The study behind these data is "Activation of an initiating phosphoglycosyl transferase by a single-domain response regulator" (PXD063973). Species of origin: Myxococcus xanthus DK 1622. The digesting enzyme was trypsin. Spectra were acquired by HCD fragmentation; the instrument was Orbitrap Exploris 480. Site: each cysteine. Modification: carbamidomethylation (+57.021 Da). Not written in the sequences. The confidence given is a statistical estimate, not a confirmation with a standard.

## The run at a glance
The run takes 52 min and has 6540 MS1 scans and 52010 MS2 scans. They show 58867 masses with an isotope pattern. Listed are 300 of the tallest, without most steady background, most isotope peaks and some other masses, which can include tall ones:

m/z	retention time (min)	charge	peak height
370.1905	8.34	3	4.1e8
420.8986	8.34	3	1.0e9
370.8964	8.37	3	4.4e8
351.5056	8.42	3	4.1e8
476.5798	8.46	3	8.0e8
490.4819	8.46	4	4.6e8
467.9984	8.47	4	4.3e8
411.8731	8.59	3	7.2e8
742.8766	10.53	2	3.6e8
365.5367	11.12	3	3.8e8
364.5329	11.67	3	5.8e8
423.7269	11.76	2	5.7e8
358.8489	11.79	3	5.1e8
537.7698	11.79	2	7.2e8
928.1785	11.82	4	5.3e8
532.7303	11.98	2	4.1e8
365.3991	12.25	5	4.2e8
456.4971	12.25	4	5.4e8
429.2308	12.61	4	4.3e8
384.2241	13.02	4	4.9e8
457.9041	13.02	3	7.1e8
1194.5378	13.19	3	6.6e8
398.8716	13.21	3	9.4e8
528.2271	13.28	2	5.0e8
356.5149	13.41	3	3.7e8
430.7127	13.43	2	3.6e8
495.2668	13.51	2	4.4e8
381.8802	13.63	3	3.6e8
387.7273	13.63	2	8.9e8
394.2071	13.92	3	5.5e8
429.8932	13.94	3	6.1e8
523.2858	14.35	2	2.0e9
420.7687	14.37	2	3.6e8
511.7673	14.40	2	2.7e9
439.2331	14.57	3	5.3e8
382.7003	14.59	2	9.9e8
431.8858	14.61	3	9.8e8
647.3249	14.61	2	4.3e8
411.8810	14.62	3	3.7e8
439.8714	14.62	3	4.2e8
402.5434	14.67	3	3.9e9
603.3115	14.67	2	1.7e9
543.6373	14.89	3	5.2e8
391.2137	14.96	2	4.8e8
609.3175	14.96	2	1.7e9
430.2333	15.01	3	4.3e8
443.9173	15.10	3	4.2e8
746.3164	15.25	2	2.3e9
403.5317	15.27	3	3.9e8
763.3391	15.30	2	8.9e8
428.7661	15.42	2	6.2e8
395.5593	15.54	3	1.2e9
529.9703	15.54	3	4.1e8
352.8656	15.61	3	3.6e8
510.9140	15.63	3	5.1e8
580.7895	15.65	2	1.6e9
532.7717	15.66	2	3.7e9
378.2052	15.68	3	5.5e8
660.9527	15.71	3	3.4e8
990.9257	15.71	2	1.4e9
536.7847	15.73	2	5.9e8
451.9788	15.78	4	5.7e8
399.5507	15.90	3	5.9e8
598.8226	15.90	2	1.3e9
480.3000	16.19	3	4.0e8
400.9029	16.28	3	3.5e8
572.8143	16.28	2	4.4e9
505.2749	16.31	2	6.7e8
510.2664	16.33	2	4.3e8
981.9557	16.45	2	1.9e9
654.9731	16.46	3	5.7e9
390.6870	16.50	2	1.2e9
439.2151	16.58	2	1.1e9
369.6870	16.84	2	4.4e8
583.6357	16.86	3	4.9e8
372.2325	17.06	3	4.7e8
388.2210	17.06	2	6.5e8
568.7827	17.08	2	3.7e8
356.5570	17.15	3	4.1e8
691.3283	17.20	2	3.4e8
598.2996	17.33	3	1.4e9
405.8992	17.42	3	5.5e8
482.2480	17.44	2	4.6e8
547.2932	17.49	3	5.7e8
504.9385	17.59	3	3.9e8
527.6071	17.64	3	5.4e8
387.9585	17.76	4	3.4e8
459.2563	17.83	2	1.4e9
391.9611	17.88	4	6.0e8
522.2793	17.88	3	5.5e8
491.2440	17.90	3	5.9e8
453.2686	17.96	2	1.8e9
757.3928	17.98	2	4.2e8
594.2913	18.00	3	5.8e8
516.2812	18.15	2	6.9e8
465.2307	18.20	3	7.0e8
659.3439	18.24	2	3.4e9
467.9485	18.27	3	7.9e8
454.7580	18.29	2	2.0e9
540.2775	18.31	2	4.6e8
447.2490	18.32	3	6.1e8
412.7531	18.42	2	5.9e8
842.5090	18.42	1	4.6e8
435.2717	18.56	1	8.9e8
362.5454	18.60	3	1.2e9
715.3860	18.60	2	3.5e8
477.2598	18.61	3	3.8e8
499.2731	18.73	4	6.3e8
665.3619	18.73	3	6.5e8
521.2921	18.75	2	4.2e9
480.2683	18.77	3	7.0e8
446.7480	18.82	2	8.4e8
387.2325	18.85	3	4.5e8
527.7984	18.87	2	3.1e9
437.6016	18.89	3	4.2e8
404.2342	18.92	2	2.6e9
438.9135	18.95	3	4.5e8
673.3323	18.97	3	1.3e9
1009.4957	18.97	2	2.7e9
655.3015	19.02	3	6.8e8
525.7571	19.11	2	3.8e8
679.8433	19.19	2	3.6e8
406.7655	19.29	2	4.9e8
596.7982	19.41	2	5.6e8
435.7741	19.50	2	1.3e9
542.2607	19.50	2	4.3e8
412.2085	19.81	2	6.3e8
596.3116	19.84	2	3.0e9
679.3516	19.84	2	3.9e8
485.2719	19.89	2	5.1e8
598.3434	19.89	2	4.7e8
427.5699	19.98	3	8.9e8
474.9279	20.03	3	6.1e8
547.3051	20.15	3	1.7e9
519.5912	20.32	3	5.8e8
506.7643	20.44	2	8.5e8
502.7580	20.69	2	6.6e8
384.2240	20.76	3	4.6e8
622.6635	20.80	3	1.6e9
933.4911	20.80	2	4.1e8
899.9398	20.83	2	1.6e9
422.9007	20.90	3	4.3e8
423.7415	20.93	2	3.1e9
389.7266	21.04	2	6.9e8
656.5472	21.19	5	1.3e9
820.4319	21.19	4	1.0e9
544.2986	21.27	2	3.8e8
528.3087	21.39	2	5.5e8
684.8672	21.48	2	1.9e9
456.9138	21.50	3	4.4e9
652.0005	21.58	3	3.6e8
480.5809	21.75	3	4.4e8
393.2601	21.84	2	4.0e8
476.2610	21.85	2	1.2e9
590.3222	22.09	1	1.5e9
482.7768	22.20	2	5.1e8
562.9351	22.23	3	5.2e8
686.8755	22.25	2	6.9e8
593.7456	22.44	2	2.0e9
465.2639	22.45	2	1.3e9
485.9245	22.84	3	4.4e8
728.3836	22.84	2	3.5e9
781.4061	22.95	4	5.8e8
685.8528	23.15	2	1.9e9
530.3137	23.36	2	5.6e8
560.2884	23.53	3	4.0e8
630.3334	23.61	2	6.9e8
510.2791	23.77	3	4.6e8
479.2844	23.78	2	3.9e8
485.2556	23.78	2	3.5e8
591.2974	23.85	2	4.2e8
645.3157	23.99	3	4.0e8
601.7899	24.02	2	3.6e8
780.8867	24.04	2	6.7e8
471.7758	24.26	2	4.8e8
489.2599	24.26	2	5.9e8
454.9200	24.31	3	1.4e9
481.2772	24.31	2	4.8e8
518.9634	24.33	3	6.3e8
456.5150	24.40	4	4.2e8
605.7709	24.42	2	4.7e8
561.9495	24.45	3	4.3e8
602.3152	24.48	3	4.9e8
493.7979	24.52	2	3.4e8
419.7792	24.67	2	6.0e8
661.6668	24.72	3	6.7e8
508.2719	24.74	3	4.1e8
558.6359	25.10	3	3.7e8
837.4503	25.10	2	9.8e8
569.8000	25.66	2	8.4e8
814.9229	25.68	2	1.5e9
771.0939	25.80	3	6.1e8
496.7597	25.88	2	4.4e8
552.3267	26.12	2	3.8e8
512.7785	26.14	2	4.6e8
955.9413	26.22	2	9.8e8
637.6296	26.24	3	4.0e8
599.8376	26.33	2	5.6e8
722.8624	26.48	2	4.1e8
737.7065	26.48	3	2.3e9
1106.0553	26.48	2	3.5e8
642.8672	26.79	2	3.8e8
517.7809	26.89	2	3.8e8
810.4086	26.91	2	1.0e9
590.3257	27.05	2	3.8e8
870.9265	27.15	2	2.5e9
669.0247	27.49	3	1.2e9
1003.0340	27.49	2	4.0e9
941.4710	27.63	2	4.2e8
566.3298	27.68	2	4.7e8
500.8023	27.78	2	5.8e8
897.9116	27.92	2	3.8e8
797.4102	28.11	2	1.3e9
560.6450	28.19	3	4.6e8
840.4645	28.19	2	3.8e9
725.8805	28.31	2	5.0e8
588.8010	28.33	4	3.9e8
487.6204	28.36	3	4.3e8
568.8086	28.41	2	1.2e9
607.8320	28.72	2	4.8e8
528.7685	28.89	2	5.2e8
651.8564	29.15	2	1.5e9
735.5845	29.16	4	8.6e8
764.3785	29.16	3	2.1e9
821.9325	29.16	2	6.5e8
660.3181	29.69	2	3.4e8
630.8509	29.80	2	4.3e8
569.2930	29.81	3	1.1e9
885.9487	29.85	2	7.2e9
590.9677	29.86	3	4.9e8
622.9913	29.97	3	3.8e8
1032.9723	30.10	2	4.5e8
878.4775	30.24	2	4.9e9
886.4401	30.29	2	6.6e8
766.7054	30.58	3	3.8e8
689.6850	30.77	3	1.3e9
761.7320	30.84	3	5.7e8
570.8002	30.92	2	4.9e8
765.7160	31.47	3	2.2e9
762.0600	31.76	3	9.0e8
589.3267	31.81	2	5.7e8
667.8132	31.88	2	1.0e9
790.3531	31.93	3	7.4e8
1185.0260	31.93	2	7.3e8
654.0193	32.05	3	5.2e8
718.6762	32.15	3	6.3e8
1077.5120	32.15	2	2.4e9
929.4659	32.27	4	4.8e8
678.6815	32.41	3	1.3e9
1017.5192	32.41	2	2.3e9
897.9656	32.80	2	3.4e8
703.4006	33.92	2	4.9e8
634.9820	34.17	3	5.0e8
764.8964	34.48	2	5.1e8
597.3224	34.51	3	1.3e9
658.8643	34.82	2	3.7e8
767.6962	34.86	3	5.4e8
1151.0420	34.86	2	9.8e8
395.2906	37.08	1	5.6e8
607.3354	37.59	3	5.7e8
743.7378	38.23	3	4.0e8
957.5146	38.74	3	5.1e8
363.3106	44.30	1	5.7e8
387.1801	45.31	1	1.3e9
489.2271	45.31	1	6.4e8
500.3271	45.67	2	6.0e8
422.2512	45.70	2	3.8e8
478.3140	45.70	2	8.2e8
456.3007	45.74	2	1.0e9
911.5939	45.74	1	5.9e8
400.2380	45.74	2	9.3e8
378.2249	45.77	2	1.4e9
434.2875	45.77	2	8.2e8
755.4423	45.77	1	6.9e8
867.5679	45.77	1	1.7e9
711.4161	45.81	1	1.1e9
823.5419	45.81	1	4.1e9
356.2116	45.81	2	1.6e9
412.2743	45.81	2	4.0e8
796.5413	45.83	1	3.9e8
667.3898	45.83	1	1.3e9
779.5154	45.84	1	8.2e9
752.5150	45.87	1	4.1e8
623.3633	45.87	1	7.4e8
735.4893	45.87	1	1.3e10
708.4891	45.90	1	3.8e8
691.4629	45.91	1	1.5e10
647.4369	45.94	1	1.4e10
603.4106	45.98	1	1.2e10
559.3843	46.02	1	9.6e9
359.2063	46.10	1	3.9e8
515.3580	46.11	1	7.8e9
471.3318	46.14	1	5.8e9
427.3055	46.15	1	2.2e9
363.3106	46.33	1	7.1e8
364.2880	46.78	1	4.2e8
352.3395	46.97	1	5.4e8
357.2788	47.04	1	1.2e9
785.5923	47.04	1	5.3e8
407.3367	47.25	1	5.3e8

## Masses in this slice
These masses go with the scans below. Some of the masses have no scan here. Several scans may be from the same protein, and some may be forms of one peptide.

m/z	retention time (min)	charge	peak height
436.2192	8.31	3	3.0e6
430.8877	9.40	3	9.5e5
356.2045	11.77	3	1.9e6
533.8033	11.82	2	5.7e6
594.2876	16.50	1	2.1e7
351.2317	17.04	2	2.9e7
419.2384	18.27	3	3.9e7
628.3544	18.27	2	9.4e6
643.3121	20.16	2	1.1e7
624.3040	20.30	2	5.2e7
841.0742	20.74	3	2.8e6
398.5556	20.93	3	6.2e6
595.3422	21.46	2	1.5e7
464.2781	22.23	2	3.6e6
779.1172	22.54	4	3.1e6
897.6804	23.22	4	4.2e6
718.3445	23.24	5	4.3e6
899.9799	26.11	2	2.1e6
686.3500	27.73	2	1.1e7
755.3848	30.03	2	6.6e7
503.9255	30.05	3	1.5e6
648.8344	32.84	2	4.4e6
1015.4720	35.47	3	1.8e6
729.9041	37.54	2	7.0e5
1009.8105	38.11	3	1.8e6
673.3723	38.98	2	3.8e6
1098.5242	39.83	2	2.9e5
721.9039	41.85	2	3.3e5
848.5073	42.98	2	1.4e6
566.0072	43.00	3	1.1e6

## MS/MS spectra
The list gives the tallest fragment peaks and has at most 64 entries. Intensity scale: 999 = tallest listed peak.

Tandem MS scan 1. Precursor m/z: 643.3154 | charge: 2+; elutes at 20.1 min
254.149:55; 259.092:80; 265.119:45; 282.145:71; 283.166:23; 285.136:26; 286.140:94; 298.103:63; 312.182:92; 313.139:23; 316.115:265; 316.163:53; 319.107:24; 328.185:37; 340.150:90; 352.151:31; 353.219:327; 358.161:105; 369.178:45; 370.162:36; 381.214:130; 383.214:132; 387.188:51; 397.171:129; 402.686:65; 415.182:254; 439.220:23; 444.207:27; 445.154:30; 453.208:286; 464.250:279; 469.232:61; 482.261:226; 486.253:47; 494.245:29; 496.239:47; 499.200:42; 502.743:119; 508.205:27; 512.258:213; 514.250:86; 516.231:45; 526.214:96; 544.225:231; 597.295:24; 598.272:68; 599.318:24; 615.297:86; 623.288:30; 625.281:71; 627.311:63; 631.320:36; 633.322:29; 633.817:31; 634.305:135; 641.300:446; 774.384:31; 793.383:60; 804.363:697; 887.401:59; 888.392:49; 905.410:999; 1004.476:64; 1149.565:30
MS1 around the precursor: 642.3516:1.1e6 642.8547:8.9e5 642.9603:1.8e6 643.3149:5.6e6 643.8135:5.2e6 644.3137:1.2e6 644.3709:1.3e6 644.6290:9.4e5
Peptide: (-17.03)-QGLVTYEEAHR (confidence 90%)
Source protein: Twitching mobility protein (pilT, Q1DAU3)
Fragment assignments:
254.15	a3+
259.09	internal EE
265.12	b3-NH3+
282.15	b3+
312.18	y2+
353.22	a4+
381.21	b4+
383.21	y3+
402.69	y6++
444.21	y7-H2O++
453.21	y7++
464.25	b5-H2O+
482.26	b5+
494.25	y4-H2O+
502.74	y8++
512.26	y4+
623.29	y5-H2O+
627.31	b6-H2O+
634.31	precursor-H2O++
641.30	y5+
804.36	y6+
887.40	y7-H2O+
888.39	y7-NH3+
905.41	y7+
1004.48	y8+

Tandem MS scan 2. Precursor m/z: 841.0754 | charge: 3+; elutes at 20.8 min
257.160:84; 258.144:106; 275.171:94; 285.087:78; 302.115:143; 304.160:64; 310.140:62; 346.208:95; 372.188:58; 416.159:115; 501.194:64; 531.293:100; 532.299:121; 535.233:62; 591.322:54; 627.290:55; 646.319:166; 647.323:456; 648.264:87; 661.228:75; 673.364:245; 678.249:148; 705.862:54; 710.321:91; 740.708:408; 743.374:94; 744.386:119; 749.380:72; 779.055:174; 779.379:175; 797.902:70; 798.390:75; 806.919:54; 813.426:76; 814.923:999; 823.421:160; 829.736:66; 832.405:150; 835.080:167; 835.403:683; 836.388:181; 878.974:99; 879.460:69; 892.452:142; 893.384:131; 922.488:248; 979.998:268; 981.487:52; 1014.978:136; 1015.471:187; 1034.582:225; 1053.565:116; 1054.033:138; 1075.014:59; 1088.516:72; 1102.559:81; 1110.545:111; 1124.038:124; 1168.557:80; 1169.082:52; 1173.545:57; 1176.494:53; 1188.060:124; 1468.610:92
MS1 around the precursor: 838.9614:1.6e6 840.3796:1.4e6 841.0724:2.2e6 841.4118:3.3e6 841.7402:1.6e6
Peptide: WDNFDSKPGESRPIPGSSAFAQK (confidence 99%)
Source protein: Twitching mobility protein (pilT, Q1DAU3)
Fragment assignments:
257.16	y2-H2O+
258.14	y2-NH3+
275.17	y2+
302.12	b2+
346.21	y3+
416.16	b3+
661.23	b5-NH3+
673.36	y13++
678.25	b5+
710.32	b12++
740.71	y21+++
779.06	y22+++
814.92	y16++
835.08	precursor-H2O+++
835.40	precursor-NH3+++
878.97	y17++
892.45	y9+
893.38	b7+
922.49	y18++
980.00	y19++
1014.98	b19++
1015.47	b19++ isotope
1088.52	b20++
1110.55	y21++
1124.04	b21++
1176.49	b10+
1188.06	b22++

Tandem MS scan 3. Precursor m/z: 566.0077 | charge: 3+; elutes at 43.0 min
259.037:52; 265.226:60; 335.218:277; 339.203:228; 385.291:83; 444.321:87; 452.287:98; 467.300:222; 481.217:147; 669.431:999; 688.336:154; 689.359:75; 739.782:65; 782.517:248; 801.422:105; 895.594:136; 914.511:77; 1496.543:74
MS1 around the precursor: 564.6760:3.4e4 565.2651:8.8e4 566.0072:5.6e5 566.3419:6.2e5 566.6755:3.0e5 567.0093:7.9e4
Peptide: VMTIQDLLLPQILAK (confidence 90%)
Source protein: Twitching mobility protein (pilT, Q1DAU3)
Fragment assignments:
335.22	y6++
339.20	internal LPQ
444.32	y4+
452.29	internal LLPQ
669.43	y6+
688.34	b6+
782.52	y7+
801.42	b7+
895.59	y8+
914.51	b8+

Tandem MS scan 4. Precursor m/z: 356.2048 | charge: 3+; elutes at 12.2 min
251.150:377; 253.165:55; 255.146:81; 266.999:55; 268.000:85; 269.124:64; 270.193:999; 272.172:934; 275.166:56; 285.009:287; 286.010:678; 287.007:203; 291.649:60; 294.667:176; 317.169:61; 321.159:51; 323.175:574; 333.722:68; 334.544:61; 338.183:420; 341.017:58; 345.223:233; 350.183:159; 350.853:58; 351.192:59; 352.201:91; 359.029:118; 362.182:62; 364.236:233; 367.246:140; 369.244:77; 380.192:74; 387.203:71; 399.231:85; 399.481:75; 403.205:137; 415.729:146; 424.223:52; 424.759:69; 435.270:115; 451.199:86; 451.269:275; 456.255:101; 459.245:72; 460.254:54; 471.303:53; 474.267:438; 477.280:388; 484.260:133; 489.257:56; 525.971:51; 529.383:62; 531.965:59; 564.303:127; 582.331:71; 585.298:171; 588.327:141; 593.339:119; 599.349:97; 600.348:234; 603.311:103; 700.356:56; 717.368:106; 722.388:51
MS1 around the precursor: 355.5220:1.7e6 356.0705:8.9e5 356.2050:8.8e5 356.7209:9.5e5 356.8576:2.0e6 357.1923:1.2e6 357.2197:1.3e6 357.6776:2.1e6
Peptide: RLPPEEVAR (confidence 99%)
Source protein: Twitching mobility protein (pilT, Q1DAU3)
Fragment assignments:
253.17	b2-NH3+
270.19	b2+
345.22	y3+
367.25	b3+
456.26	y4-H2O+
474.27	y4+
585.30	y5-H2O+
593.34	b5+
603.31	y5+
700.36	y6+
722.39	b6+
Looks chimeric with: THLEHIYR (3+, m/z 356.86): y2+ 338.18, b3+ 352.20, y3+ 451.27, y4+ 588.33, y5+ 717.37

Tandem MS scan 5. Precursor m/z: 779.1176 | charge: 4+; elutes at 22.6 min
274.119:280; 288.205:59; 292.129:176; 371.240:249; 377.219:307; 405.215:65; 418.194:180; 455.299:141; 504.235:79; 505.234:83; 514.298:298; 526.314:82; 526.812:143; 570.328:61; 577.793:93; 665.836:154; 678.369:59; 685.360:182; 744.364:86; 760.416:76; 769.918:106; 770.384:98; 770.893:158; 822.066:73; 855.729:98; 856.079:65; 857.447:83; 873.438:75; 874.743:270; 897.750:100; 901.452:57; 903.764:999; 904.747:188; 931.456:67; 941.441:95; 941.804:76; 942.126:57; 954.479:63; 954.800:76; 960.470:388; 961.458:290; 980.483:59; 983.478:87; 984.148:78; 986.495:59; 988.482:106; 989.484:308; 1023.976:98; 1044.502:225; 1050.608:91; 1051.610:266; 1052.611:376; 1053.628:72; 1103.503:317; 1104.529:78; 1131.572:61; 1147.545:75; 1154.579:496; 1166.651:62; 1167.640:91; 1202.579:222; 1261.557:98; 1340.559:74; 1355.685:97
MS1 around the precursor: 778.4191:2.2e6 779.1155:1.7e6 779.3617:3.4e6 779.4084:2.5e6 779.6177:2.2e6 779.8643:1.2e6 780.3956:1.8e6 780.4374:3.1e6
Peptide: FSGISGTSDSKWDNFDSKPGESRPIPGSSA (confidence 90%)
Source protein: Twitching mobility protein (pilT, Q1DAU3)
Fragment assignments:
274.12	b3-H2O+
292.13	b3+
377.22	a4+
405.22	b4+
418.19	y5+
577.79	y12++
685.36	y14++
822.07	y23+++
855.73	y24+++
873.44	y17++
874.74	y25+++
903.76	y26+++
941.44	y27+++
960.47	y28+++
983.48	y10-NH3+
1023.98	y19++
1154.58	y12+

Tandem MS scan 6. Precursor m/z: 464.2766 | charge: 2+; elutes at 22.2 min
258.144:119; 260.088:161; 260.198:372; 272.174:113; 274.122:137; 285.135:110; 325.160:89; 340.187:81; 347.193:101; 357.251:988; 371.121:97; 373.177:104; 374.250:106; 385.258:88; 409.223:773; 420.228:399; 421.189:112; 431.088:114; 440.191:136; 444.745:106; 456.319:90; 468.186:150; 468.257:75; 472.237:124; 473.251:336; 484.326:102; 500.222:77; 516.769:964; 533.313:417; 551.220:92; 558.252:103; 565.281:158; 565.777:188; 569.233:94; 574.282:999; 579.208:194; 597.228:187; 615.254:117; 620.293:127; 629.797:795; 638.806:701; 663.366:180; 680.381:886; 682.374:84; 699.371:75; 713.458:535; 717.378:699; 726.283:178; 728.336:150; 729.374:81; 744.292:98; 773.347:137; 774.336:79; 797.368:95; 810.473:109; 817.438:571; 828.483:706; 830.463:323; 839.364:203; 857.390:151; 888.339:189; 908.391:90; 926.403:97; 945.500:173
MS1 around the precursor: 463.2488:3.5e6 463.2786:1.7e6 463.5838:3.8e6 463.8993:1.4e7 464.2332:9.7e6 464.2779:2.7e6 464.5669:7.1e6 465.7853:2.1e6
Peptide: VDGSLVPLK (confidence 90%)
Source protein: Twitching mobility protein (pilT, Q1DAU3)
Fragment assignments:
260.20	y2+
357.25	y3+
456.32	y4+
472.24	b5+
713.46	y7+
810.47	y8-H2O+
828.48	y8+
Looks chimeric with: IEDSGAHFLCIK (3+, m/z 463.90): y3+ 420.23, y4+ 533.31, y5+ 680.38, y6+ 817.44, y8+ 945.50

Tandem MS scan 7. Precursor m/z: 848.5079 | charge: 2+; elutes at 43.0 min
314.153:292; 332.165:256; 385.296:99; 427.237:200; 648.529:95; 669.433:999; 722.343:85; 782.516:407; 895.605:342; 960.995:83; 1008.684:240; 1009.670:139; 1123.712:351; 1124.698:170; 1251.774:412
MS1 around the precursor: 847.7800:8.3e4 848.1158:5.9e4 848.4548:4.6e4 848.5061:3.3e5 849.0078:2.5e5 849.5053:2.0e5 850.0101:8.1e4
Same neutral mass as scan 3, in a different charge state and at about the same time. Shared peaks include scan 3's y6+, y7+ and y8+.
Peptide: VMTIQDLLLPQILAK (confidence 99%)
Source protein: Twitching mobility protein (pilT, Q1DAU3)
Fragment assignments:
314.15	b3-H2O+
332.17	b3+
427.24	b4-H2O+
669.43	y6+
782.52	y7+
895.61	y8+
1008.68	y9+
1123.71	y10+
1251.77	y11+

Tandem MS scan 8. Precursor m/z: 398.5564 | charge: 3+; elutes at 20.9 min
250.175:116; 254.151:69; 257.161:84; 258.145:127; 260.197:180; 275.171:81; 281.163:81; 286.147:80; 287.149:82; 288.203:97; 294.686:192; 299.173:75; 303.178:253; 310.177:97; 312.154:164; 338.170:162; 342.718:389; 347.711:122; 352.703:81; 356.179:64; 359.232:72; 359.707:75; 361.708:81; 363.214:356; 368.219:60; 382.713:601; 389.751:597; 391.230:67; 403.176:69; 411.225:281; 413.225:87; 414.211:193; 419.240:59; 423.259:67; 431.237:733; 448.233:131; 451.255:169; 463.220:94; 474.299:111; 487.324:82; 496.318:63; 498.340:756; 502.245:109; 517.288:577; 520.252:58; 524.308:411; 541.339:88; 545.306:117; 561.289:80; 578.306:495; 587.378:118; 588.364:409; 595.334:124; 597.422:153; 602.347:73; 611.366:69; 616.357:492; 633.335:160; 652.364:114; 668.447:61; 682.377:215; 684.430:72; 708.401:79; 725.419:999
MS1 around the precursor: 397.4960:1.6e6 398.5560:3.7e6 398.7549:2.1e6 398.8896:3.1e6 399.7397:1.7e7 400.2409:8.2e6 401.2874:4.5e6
Peptide: FRVNVFQQR (confidence 99%)
Source protein: Twitching mobility protein (pilT, Q1DAU3)
Fragment assignments:
287.15	b2-NH3+
303.18	y2+
413.23	y3-H2O+
414.21	y3-NH3+
431.24	y3+
517.29	b4+
578.31	y4+
588.36	a5+
616.36	b5+

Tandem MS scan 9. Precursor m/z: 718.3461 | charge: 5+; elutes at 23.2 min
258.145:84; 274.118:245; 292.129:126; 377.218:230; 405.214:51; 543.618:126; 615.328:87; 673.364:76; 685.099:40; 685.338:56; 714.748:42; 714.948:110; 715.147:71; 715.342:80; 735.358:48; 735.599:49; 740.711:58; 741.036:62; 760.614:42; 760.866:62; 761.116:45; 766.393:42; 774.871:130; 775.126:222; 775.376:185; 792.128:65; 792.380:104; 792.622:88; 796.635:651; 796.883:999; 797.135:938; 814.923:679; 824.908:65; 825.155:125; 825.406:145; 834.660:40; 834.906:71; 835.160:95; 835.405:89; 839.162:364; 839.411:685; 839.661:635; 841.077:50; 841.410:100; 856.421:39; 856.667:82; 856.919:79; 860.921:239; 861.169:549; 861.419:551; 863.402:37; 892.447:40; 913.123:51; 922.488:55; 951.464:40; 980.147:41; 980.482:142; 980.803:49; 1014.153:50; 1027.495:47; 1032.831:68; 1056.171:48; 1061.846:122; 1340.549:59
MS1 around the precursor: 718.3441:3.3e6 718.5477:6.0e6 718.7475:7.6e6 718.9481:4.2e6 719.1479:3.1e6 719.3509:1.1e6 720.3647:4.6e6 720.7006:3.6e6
Compared with scan 5, the neutral mass is about 474.25 Da heavier. Shared peaks include scan 5's b3+ and b4+. Moved by the same mass, divided by the ion's charge: scan 5's y5+ to 892.45 (y9+ here), y12++ to 814.92 (y16++ here), y14++ to 922.49 (y18++ here), y23+++ to 980.15 (y27+++ here), y25+++ to 1032.83 (y29+++ here).
Peptide: FSGISGTSDSKWDNFDSKPGESRPIPGSSAFAQK (confidence 90%)
Source protein: Twitching mobility protein (pilT, Q1DAU3)
Fragment assignments:
258.15	y2-NH3+
274.12	b3-H2O+
292.13	b3+
377.22	a4+
405.21	b4+
543.62	y16+++
615.33	y18+++
673.36	y13++
714.75	precursor-H2O^5
714.95	precursor-NH3^5
715.15	precursor-NH3^5 isotope
715.34	precursor-NH3^5 2nd isotope
740.71	y21+++
766.39	y15++
814.92	y16++
841.08	y23+++
841.41	y23+++ isotope
892.45	y9+
922.49	y18++
980.15	y27+++
1032.83	y29+++
1061.85	y30+++

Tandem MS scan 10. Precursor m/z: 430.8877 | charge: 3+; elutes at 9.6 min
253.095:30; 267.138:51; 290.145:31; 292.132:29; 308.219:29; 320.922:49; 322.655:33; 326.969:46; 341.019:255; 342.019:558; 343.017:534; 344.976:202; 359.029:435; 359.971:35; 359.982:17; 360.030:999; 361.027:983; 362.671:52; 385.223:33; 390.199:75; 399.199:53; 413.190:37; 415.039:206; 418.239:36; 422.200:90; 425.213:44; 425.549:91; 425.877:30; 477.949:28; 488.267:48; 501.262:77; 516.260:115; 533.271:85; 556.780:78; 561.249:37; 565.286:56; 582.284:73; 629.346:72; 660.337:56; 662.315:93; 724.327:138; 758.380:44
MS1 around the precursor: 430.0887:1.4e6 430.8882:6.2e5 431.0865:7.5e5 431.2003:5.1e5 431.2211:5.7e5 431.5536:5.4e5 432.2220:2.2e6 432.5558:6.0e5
Peptide: VREMIEDKDR (confidence 90%)
Source protein: Twitching mobility protein (pilT, Q1DAU3)
Fragment assignments:
267.14	y4++
290.15	y2+
322.66	y5-H2O++
385.22	b3+
418.24	y3+
425.21	precursor-NH3+++
488.27	a4+
501.26	b8++
516.26	b4+
533.27	y4+
629.35	b5+
662.32	y5+
758.38	b6+

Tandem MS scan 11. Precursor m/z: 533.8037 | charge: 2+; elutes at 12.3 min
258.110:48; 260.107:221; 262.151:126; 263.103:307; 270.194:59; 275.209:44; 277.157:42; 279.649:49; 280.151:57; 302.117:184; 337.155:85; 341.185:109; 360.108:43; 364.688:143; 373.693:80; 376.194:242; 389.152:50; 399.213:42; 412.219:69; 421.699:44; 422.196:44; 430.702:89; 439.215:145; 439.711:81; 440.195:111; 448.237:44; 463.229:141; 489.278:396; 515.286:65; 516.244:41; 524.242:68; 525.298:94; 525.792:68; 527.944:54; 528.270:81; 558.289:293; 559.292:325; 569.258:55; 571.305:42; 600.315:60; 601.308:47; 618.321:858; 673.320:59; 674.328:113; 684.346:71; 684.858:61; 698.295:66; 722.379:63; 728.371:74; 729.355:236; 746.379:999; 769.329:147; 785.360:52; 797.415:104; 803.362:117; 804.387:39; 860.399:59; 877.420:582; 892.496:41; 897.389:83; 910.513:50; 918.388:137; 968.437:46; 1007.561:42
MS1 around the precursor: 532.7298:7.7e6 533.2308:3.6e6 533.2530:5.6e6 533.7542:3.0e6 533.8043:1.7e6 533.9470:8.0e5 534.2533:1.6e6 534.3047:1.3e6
Peptide: RLPPEEVAR (confidence 90%)
Source protein: Twitching mobility protein (pilT, Q1DAU3)
Fragment assignments:
270.19	b2+
399.21	y7++
525.30	precursor-NH3++
722.38	b6+
797.42	y7+
892.50	b8+
910.51	y8+
Looks chimeric with: STMQELNSR (2+, m/z 533.25): y2+ 262.15, y3+ 376.19, y4+ 489.28, y5+ 618.32, y6+ 746.38, y7+ 877.42

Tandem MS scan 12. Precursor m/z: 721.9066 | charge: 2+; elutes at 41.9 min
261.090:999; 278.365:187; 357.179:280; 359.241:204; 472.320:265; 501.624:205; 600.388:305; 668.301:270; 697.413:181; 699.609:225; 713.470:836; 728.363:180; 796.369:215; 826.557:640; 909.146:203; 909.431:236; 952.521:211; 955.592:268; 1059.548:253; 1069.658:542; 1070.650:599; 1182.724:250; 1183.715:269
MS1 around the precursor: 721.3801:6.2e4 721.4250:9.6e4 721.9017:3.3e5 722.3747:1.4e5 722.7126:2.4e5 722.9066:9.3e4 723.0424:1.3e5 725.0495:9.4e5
Peptide: MELNEILQIALR (confidence 99%)
Source protein: Twitching mobility protein (pilT, Q1DAU3)
Fragment assignments:
261.09	b2+
357.18	internal ELN
359.24	y3+
472.32	y4+
600.39	y5+
713.47	y6+
826.56	y7+
955.59	y8+
1182.72	y10+

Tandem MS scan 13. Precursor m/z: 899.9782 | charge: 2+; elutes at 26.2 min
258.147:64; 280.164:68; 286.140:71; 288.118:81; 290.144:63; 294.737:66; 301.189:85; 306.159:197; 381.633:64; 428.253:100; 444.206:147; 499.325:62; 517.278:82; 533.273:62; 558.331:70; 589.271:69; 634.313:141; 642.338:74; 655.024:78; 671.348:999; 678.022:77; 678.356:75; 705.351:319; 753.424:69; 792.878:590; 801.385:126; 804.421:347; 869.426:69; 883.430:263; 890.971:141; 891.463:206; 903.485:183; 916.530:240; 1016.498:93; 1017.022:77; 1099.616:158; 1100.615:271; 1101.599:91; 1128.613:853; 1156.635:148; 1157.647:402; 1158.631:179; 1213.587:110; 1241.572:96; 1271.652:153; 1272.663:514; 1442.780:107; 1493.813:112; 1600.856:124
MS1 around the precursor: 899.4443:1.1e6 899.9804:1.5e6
Peptide: SALRQDPDVILVGEMR (confidence 90%)
Source protein: Twitching mobility protein (pilT, Q1DAU3)
Fragment assignments:
286.14	internal VGE
306.16	y2+
671.35	b6+
804.42	b15-NH3++
883.43	b8+
890.97	precursor-H2O++
891.46	precursor-NH3++
916.53	y8+
1128.61	y10+
1493.81	b14+
Looks chimeric with: VVTGGLDGPVVVATGDVSR (2+, m/z 899.49): y6+ 634.31, y7+ 705.35, y9+ 903.49, y11+ 1099.62, y12+ 1156.64

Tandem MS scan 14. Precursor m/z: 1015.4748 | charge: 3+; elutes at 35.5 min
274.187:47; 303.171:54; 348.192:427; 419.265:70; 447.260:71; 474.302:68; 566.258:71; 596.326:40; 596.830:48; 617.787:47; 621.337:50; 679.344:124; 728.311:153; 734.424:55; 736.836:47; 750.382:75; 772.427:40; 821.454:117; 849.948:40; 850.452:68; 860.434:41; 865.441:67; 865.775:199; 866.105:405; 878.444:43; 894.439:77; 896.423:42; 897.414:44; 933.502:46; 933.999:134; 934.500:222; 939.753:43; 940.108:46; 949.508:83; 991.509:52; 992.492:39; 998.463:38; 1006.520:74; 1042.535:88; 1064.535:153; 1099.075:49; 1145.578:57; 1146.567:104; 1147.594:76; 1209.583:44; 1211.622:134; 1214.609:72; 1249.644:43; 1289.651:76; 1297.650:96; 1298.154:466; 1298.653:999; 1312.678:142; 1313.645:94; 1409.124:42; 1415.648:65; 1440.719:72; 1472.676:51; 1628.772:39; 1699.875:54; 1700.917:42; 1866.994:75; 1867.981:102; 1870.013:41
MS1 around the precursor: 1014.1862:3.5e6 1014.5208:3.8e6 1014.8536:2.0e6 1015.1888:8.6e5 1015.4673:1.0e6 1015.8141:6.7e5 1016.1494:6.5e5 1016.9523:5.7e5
Peptide: EIHDAIAQGTDTYGMQTFDQSLM(+15.99)SLVR as its M+1 isotope (confidence 99%)
Source protein: Twitching mobility protein (pilT, Q1DAU3)
Fragment assignments:
274.19	y2+
474.30	y4+
566.26	b5+
617.79	b12-H2O++
621.34	y5+
679.34	b6+
728.31	b14-NH3++
734.42	y6+
736.84	b14++
750.38	b7+
821.45	y7+
860.43	b8-H2O+
878.44	b8+
896.42	y15++
949.51	y8+
1064.54	y9+
1211.62	y10+
1312.68	y11+
1415.65	b13+
1440.72	y12+
1472.68	b14+
1628.77	y14+

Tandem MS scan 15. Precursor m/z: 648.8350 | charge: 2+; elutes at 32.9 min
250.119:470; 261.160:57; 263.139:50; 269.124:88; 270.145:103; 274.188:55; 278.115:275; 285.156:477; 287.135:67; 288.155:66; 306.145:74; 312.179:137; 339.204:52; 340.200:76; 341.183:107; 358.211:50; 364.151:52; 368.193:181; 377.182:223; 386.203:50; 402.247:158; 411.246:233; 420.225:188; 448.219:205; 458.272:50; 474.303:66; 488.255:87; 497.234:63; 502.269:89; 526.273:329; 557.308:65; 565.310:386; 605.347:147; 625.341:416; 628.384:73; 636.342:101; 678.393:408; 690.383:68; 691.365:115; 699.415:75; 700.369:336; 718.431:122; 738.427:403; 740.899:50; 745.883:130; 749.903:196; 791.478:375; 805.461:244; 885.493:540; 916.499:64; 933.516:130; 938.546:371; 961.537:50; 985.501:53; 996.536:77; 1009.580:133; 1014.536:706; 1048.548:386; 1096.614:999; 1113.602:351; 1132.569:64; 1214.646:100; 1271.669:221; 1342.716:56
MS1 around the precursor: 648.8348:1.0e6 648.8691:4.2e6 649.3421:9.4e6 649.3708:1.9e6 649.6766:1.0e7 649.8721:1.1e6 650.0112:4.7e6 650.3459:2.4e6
Peptide: TFDQSLMSLVR (confidence 90%)
Source protein: Twitching mobility protein (pilT, Q1DAU3)
Fragment assignments:
274.19	y2+
364.15	b3+
474.30	y4+
605.35	y5+
718.43	y6+
805.46	y7+
916.50	y8-NH3+
933.52	y8+
1048.55	y9+

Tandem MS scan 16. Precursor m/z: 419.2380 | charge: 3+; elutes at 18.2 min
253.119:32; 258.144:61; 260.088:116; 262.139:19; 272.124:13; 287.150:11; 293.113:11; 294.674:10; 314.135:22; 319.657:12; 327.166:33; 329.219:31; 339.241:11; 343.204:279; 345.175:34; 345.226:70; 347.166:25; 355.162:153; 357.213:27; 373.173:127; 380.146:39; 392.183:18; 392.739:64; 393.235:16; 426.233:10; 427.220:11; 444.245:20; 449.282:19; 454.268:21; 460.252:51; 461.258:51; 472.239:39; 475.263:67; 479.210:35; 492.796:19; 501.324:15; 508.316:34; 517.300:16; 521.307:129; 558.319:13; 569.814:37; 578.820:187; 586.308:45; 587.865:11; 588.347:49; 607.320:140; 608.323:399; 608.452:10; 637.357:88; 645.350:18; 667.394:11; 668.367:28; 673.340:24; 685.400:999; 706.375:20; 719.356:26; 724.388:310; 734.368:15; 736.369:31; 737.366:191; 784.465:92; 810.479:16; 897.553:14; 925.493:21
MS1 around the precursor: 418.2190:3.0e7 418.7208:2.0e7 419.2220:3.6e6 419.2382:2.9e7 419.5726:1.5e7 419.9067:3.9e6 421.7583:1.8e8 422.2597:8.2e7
Against scan 6, the neutral mass is about 328.15 Da heavier. Shared peaks include that scan's b5+. Shifted by that mass: that scan's y2+ to 588.35 (y5+ here), y3+ to 685.40 (y6+ here), y4+ to 784.47 (y7+ here).
Peptide: VDGSLVPLKDGR (confidence 99%)
Source protein: Twitching mobility protein (pilT, Q1DAU3)
Fragment assignments:
258.14	internal GSL
260.09	internal DGS
272.12	b3+
294.67	y5++
339.24	internal PLK
343.20	y6++
347.17	y3+
357.21	internal LKD
373.17	internal DGSL
392.74	y7++
444.25	a5+
449.28	y8++
454.27	internal PLKD
472.24	b5+
475.26	y4+
492.80	y9++
521.31	y10++
569.81	y11-H2O++
578.82	y11++
588.35	y5+
667.39	y6-H2O+
668.37	b7+
685.40	y6+
784.47	y7+
897.55	y8+

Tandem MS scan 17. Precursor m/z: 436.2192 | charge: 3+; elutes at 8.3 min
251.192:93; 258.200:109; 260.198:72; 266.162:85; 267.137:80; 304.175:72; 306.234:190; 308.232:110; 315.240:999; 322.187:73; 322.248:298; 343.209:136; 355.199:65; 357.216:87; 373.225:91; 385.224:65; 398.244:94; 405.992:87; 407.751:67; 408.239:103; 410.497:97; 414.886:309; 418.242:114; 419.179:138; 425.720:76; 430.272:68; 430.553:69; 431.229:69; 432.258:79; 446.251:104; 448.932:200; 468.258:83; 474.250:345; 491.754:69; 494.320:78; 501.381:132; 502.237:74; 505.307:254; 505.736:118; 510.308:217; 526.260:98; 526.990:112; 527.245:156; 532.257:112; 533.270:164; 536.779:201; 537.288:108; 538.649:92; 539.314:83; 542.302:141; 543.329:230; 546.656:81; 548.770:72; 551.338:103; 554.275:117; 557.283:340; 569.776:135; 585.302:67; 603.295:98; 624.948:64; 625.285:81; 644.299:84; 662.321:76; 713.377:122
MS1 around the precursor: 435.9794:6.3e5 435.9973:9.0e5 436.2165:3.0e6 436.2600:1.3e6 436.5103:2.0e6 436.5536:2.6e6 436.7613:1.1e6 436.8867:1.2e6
Against scan 10, the neutral mass is about 15.99 Da heavier. Shared peaks include scan 10's b3+, y3+, y4+, y4++ and y5+. Moved by the same mass: that scan's b4+ to 532.26.
Peptide: VREM(+15.99)IEDKDR (confidence 90%)
Source protein: Twitching mobility protein (pilT, Q1DAU3)
Fragment assignments:
267.14	y4++
385.22	b3+
414.89	precursor-CH4SO+++
418.24	y3+
468.26	b4-CH4SO+
532.26	b4+
533.27	y4+
644.30	y5-H2O+
662.32	y5+

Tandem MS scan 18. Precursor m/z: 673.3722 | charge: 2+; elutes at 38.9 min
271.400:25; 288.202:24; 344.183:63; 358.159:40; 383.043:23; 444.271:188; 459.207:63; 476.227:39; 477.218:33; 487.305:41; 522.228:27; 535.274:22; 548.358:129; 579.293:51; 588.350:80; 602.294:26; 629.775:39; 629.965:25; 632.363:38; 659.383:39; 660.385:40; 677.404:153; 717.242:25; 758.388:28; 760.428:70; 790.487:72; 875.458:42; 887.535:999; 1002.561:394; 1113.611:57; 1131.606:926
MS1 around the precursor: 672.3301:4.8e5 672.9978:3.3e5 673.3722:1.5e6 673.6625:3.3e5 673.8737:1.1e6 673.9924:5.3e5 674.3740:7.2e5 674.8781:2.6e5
Peptide: TIEDPIEFLIR (confidence 99%)
Source protein: Twitching mobility protein (pilT, Q1DAU3)
Fragment assignments:
288.20	y2+
344.18	b3+
358.16	internal IED
444.27	y7++
459.21	b4+
548.36	y4+
659.38	y5-H2O+
677.40	y5+
790.49	y6+
887.54	y7+
1002.56	y8+
1113.61	y9-H2O+
1131.61	y9+

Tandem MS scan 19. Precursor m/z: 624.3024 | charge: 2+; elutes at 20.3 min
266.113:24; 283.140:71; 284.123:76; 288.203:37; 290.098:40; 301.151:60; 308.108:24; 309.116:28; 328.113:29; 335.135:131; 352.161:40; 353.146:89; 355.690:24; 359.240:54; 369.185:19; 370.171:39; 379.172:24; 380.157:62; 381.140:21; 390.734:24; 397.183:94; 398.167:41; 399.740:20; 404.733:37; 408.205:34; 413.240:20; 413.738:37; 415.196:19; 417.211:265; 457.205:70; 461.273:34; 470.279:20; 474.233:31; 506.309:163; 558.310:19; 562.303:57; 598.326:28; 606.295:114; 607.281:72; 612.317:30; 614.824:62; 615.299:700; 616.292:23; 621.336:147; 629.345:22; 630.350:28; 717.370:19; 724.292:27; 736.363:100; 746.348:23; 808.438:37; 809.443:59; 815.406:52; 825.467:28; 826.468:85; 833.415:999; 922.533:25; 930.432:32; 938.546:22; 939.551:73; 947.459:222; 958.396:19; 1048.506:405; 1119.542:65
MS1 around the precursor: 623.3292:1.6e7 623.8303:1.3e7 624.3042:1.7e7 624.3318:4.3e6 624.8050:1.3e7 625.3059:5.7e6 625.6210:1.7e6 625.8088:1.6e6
Peptide: QATNPDDFALR (confidence 99%)
Source protein: Twitching mobility protein (pilT, Q1DAU3)
Fragment assignments:
283.14	b3-H2O+
284.12	b3-NH3+
288.20	y2+
301.15	b3+
328.11	internal PDD
359.24	y3+
397.18	b4-H2O+
398.17	b4-NH3+
408.21	y7-H2O++
415.20	b4+
417.21	y7++
474.23	y8++
506.31	y4+
615.30	precursor-H2O++
621.34	y5+
724.29	b7-H2O+
736.36	y6+
815.41	y7-H2O+
833.42	y7+
930.43	y8-NH3+
947.46	y8+
1048.51	y9+
1119.54	y10+

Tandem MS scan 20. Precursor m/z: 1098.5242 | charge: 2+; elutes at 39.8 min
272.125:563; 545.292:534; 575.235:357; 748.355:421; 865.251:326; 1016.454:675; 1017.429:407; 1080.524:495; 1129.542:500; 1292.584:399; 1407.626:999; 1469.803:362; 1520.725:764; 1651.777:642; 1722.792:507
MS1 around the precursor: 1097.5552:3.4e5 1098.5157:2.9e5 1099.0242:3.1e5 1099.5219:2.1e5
Peptide: STTLAAMIDYINANETSHIM (confidence 90%)
Source protein: Twitching mobility protein (pilT, Q1DAU3)
Fragment assignments:
272.13	b3-H2O+
545.29	b6+
1016.45	y9+
1129.54	y10+
1292.58	y11+
1407.63	y12+
1520.73	y13+
1651.78	y14+
1722.79	y15+

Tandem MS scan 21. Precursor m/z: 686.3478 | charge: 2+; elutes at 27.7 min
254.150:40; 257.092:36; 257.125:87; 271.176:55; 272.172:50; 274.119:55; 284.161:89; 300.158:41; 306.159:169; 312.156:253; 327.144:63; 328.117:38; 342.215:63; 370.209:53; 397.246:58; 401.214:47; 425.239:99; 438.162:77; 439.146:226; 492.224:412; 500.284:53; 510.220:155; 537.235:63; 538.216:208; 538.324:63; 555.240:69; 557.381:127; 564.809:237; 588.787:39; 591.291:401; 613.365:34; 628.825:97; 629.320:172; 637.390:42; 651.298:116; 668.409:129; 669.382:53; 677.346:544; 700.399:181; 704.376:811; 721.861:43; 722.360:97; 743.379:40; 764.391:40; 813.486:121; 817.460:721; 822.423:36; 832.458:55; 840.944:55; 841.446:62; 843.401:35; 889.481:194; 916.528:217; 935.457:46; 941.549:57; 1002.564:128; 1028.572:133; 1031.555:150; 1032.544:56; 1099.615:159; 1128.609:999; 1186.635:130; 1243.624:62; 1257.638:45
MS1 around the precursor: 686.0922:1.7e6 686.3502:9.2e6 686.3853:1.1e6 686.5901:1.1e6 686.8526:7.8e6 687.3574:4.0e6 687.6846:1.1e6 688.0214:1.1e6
Against scan 13, the neutral mass is about 427.26 Da lighter. Shared peaks include that scan's y2+, y8+ and y10+.
Peptide: QDPDVILVGEMR (confidence 99%)
Source protein: Twitching mobility protein (pilT, Q1DAU3)
Fragment assignments:
306.16	y2+
312.16	internal PDV
328.12	internal DPD
425.24	internal PDVI
438.16	b4-H2O+
439.15	b4-NH3+
492.22	y4+
537.24	b5-H2O+
538.22	b5-NH3+
538.32	internal PDVIL
555.24	b5+
564.81	y10++
591.29	y5+
637.39	internal PDVILV
651.30	b6-NH3+
677.35	precursor-H2O++
704.38	y6+
817.46	y7+
916.53	y8+
1031.56	y9+
1128.61	y10+
1243.62	y11+

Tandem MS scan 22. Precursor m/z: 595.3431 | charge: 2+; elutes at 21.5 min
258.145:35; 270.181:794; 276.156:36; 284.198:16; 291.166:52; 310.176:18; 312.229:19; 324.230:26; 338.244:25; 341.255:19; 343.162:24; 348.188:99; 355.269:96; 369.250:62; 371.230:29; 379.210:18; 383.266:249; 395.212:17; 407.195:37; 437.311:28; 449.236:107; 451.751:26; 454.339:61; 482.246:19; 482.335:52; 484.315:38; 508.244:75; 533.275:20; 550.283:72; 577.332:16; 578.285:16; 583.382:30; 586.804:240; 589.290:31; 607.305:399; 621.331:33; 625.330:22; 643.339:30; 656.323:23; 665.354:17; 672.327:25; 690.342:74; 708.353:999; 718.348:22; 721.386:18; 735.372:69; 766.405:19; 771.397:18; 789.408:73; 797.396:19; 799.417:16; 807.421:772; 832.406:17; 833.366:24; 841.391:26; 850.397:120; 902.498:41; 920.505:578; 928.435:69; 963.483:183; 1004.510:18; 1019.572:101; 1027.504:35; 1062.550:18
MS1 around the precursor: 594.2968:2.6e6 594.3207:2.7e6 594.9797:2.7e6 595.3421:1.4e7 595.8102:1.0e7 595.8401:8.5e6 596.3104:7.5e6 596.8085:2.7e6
Peptide: GLVLVTGTTGSGK (confidence 99%)
Source protein: Twitching mobility protein (pilT, Q1DAU3)
Fragment assignments:
258.15	internal VTG
270.18	b3+
291.17	y3+
312.23	internal VLV
348.19	y4+
355.27	a4+
371.23	internal LVTG
383.27	b4+
395.21	y9-H2O++
449.24	y5+
451.75	y10-H2O++
454.34	a5+
482.34	b5+
550.28	y6+
583.38	b6+
589.29	y7-H2O+
607.31	y7+
690.34	y8-H2O+
708.35	y8+
789.41	y9-H2O+
807.42	y9+
902.50	y10-H2O+
920.51	y10+
1019.57	y11+
Looks chimeric with: VGASASVAIVSGQTSSAKY (3+, m/z 594.98): y2+ 310.18, b8+ 643.34, y6+ 656.32, y9+ 928.44, y10+ 1027.50

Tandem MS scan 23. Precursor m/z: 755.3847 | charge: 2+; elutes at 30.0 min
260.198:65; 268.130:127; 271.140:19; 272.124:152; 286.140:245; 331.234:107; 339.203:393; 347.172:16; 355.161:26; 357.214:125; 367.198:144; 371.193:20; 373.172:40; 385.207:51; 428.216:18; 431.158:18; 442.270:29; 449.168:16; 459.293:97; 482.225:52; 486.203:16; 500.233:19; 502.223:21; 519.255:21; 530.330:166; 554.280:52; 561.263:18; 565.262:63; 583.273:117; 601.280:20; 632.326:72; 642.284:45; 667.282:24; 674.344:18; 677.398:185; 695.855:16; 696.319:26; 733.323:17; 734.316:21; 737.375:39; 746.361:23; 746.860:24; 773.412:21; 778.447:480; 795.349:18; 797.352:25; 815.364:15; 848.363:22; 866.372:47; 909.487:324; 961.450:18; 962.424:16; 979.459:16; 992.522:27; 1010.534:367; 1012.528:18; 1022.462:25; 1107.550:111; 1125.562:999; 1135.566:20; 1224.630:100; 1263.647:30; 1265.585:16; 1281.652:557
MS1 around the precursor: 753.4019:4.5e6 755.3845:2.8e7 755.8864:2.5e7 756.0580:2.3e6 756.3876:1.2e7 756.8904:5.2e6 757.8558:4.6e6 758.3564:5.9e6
Peptide: EVGVDTMTFAQALK (confidence 99%)
Source protein: Twitching mobility protein (pilT, Q1DAU3)
Fragment assignments:
260.20	y2+
268.13	b3-H2O+
271.14	internal AQA
272.12	internal GVD
286.14	b3+
331.23	y3+
347.17	internal FAQ
357.21	a4+
367.20	b4-H2O+
371.19	internal VGVD
373.17	internal GVDT
385.21	b4+
442.27	y4-NH3+
449.17	internal DTMT
459.29	y4+
482.23	b5-H2O+
500.23	b5+
530.33	y5+
554.28	y10-H2O++
583.27	b6-H2O+
601.28	b6+
632.33	y12-H2O++
677.40	y6+
778.45	y7+
815.36	b8-H2O+
909.49	y8+
962.42	b9-H2O+
992.52	y9-H2O+
1010.53	y9+
1107.55	y10-H2O+
1125.56	y10+
1224.63	y11+
1263.65	y12-H2O+
1281.65	y12+

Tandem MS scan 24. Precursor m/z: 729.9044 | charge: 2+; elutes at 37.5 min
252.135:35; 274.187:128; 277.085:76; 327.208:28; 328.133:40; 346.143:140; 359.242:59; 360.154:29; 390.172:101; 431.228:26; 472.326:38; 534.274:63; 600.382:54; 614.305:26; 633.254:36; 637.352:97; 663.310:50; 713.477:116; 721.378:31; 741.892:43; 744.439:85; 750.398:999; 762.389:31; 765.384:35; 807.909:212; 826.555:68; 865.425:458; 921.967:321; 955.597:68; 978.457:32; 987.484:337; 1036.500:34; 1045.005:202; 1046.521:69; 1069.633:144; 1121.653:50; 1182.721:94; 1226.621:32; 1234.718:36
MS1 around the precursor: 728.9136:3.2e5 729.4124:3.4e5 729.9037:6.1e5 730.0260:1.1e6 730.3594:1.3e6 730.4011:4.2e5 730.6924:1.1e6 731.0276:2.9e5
Relative to scan 12, this peptide measures about 16.00 Da heavier. Shared peaks include scan 12's y3+, y4+, y5+, y6+, y7+, y8+ and y10+. Shifted by that mass: scan 12's b2+ to 277.09.
Peptide: M(+15.99)ELNEILQIALR (confidence 99%)
Source protein: Twitching mobility protein (pilT, Q1DAU3)
Fragment assignments:
277.09	b2+
359.24	y3+
390.17	b3+
472.33	y4+
600.38	y5+
633.25	b5+
713.48	y6+
826.56	y7+
955.60	y8+
987.48	b8+
1069.63	y9+
1182.72	y10+

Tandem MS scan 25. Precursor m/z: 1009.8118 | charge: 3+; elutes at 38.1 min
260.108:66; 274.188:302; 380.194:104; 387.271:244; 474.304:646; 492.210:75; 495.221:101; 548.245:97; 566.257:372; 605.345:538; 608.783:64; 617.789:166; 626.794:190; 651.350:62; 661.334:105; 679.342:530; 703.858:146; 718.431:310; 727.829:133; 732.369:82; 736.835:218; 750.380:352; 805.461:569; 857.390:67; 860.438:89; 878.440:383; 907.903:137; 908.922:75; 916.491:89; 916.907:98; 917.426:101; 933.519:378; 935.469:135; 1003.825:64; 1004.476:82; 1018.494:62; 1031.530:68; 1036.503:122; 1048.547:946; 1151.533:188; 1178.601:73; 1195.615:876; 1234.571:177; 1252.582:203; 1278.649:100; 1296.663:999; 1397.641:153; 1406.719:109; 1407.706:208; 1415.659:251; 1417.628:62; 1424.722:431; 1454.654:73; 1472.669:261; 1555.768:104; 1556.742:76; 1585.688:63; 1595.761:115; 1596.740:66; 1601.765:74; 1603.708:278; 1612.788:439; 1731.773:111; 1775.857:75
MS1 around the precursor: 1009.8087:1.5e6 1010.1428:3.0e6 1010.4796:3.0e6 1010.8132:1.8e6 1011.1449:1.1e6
Compared with scan 15, this peptide measures about 1730.76 Da heavier. The peaks in common include that scan's y2+, y4+, y5+, y6+, y7+, y8+ and y9+.
Peptide: EIHDAIAQGTDTYGMQTFDQSLMSLVR (confidence 99%)
Source protein: Twitching mobility protein (pilT, Q1DAU3)
Fragment assignments:
260.11	internal MQ
274.19	y2+
380.19	b3+
387.27	y3+
474.30	y4+
492.21	internal QTFD
495.22	b4+
548.25	b5-H2O+
566.26	b5+
605.35	y5+
617.79	b12-H2O++
626.79	b12++
651.35	a6+
661.33	b6-H2O+
679.34	b6+
703.86	y12-H2O++
718.43	y6+
727.83	b14-H2O++
732.37	b7-H2O+
736.84	b14++
750.38	b7+
805.46	y7+
878.44	b8+
907.90	b17-H2O++
916.49	y8-NH3+
916.91	b17++
933.52	y8+
1018.49	b10-H2O+
1036.50	b10+
1048.55	y9+
1151.53	b11+
1195.62	y10+
1234.57	b12-H2O+
1252.58	b12+
1278.65	y11-H2O+
1296.66	y11+
1397.64	b13-H2O+
1406.72	y12-H2O+
1407.71	y12-NH3+
1424.72	y12+
1454.65	b14-H2O+
1472.67	b14+
1555.77	y13+
1585.69	b15-H2O+
1595.76	y14-NH3+
1603.71	b15+
1612.79	y14+
1731.77	b16+
1775.86	y15+

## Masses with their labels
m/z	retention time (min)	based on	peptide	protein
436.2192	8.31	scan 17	VREM(+15.99)IEDKDR	pilT
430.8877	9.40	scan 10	VREMIEDKDR	pilT
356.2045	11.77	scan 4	RLPPEEVAR	pilT
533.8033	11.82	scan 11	RLPPEEVAR	pilT
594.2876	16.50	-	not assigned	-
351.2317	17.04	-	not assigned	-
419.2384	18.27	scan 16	VDGSLVPLKDGR	pilT
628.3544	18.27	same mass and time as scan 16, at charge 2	VDGSLVPLKDGR	pilT
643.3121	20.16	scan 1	(-17.03)-QGLVTYEEAHR	pilT
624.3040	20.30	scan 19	QATNPDDFALR	pilT
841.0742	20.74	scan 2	WDNFDSKPGESRPIPGSSAFAQK	pilT
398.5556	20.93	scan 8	FRVNVFQQR	pilT
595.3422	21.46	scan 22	GLVLVTGTTGSGK	pilT
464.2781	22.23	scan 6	VDGSLVPLK	pilT
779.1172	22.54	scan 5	FSGISGTSDSKWDNFDSKPGESRPIPGSSA	pilT
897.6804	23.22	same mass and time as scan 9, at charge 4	FSGISGTSDSKWDNFDSKPGESRPIPGSSAFAQK	pilT
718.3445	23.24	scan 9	FSGISGTSDSKWDNFDSKPGESRPIPGSSAFAQK	pilT
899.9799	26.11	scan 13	SALRQDPDVILVGEMR	pilT
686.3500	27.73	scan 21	QDPDVILVGEMR	pilT
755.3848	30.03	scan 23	EVGVDTMTFAQALK	pilT
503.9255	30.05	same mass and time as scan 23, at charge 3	EVGVDTMTFAQALK	pilT
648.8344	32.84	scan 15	TFDQSLMSLVR	pilT
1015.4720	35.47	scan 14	EIHDAIAQGTDTYGMQTFDQSLM(+15.99)SLVR as its M+1 isotope	pilT
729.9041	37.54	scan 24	M(+15.99)ELNEILQIALR	pilT
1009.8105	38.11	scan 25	EIHDAIAQGTDTYGMQTFDQSLMSLVR	pilT
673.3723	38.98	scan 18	TIEDPIEFLIR	pilT
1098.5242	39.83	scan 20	STTLAAMIDYINANETSHIM	pilT
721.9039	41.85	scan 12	MELNEILQIALR	pilT
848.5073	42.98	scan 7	VMTIQDLLLPQILAK	pilT
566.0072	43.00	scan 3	VMTIQDLLLPQILAK	pilT

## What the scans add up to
- Scans 1, 2, 3, 4, 5, 6, 7, 8, 9, 10, 11, 12, 13, 14, 15, 16, 17, 18, 19, 20, 21, 22, 23, 24 and 25: 20 peptides of Twitching mobility protein (pilT, Q1DAU3). These scans cover residues 24-35, 53-73, 105-113, 127-141, 148-191, 201-230, 314-323 and 326-408 of its 491 residues.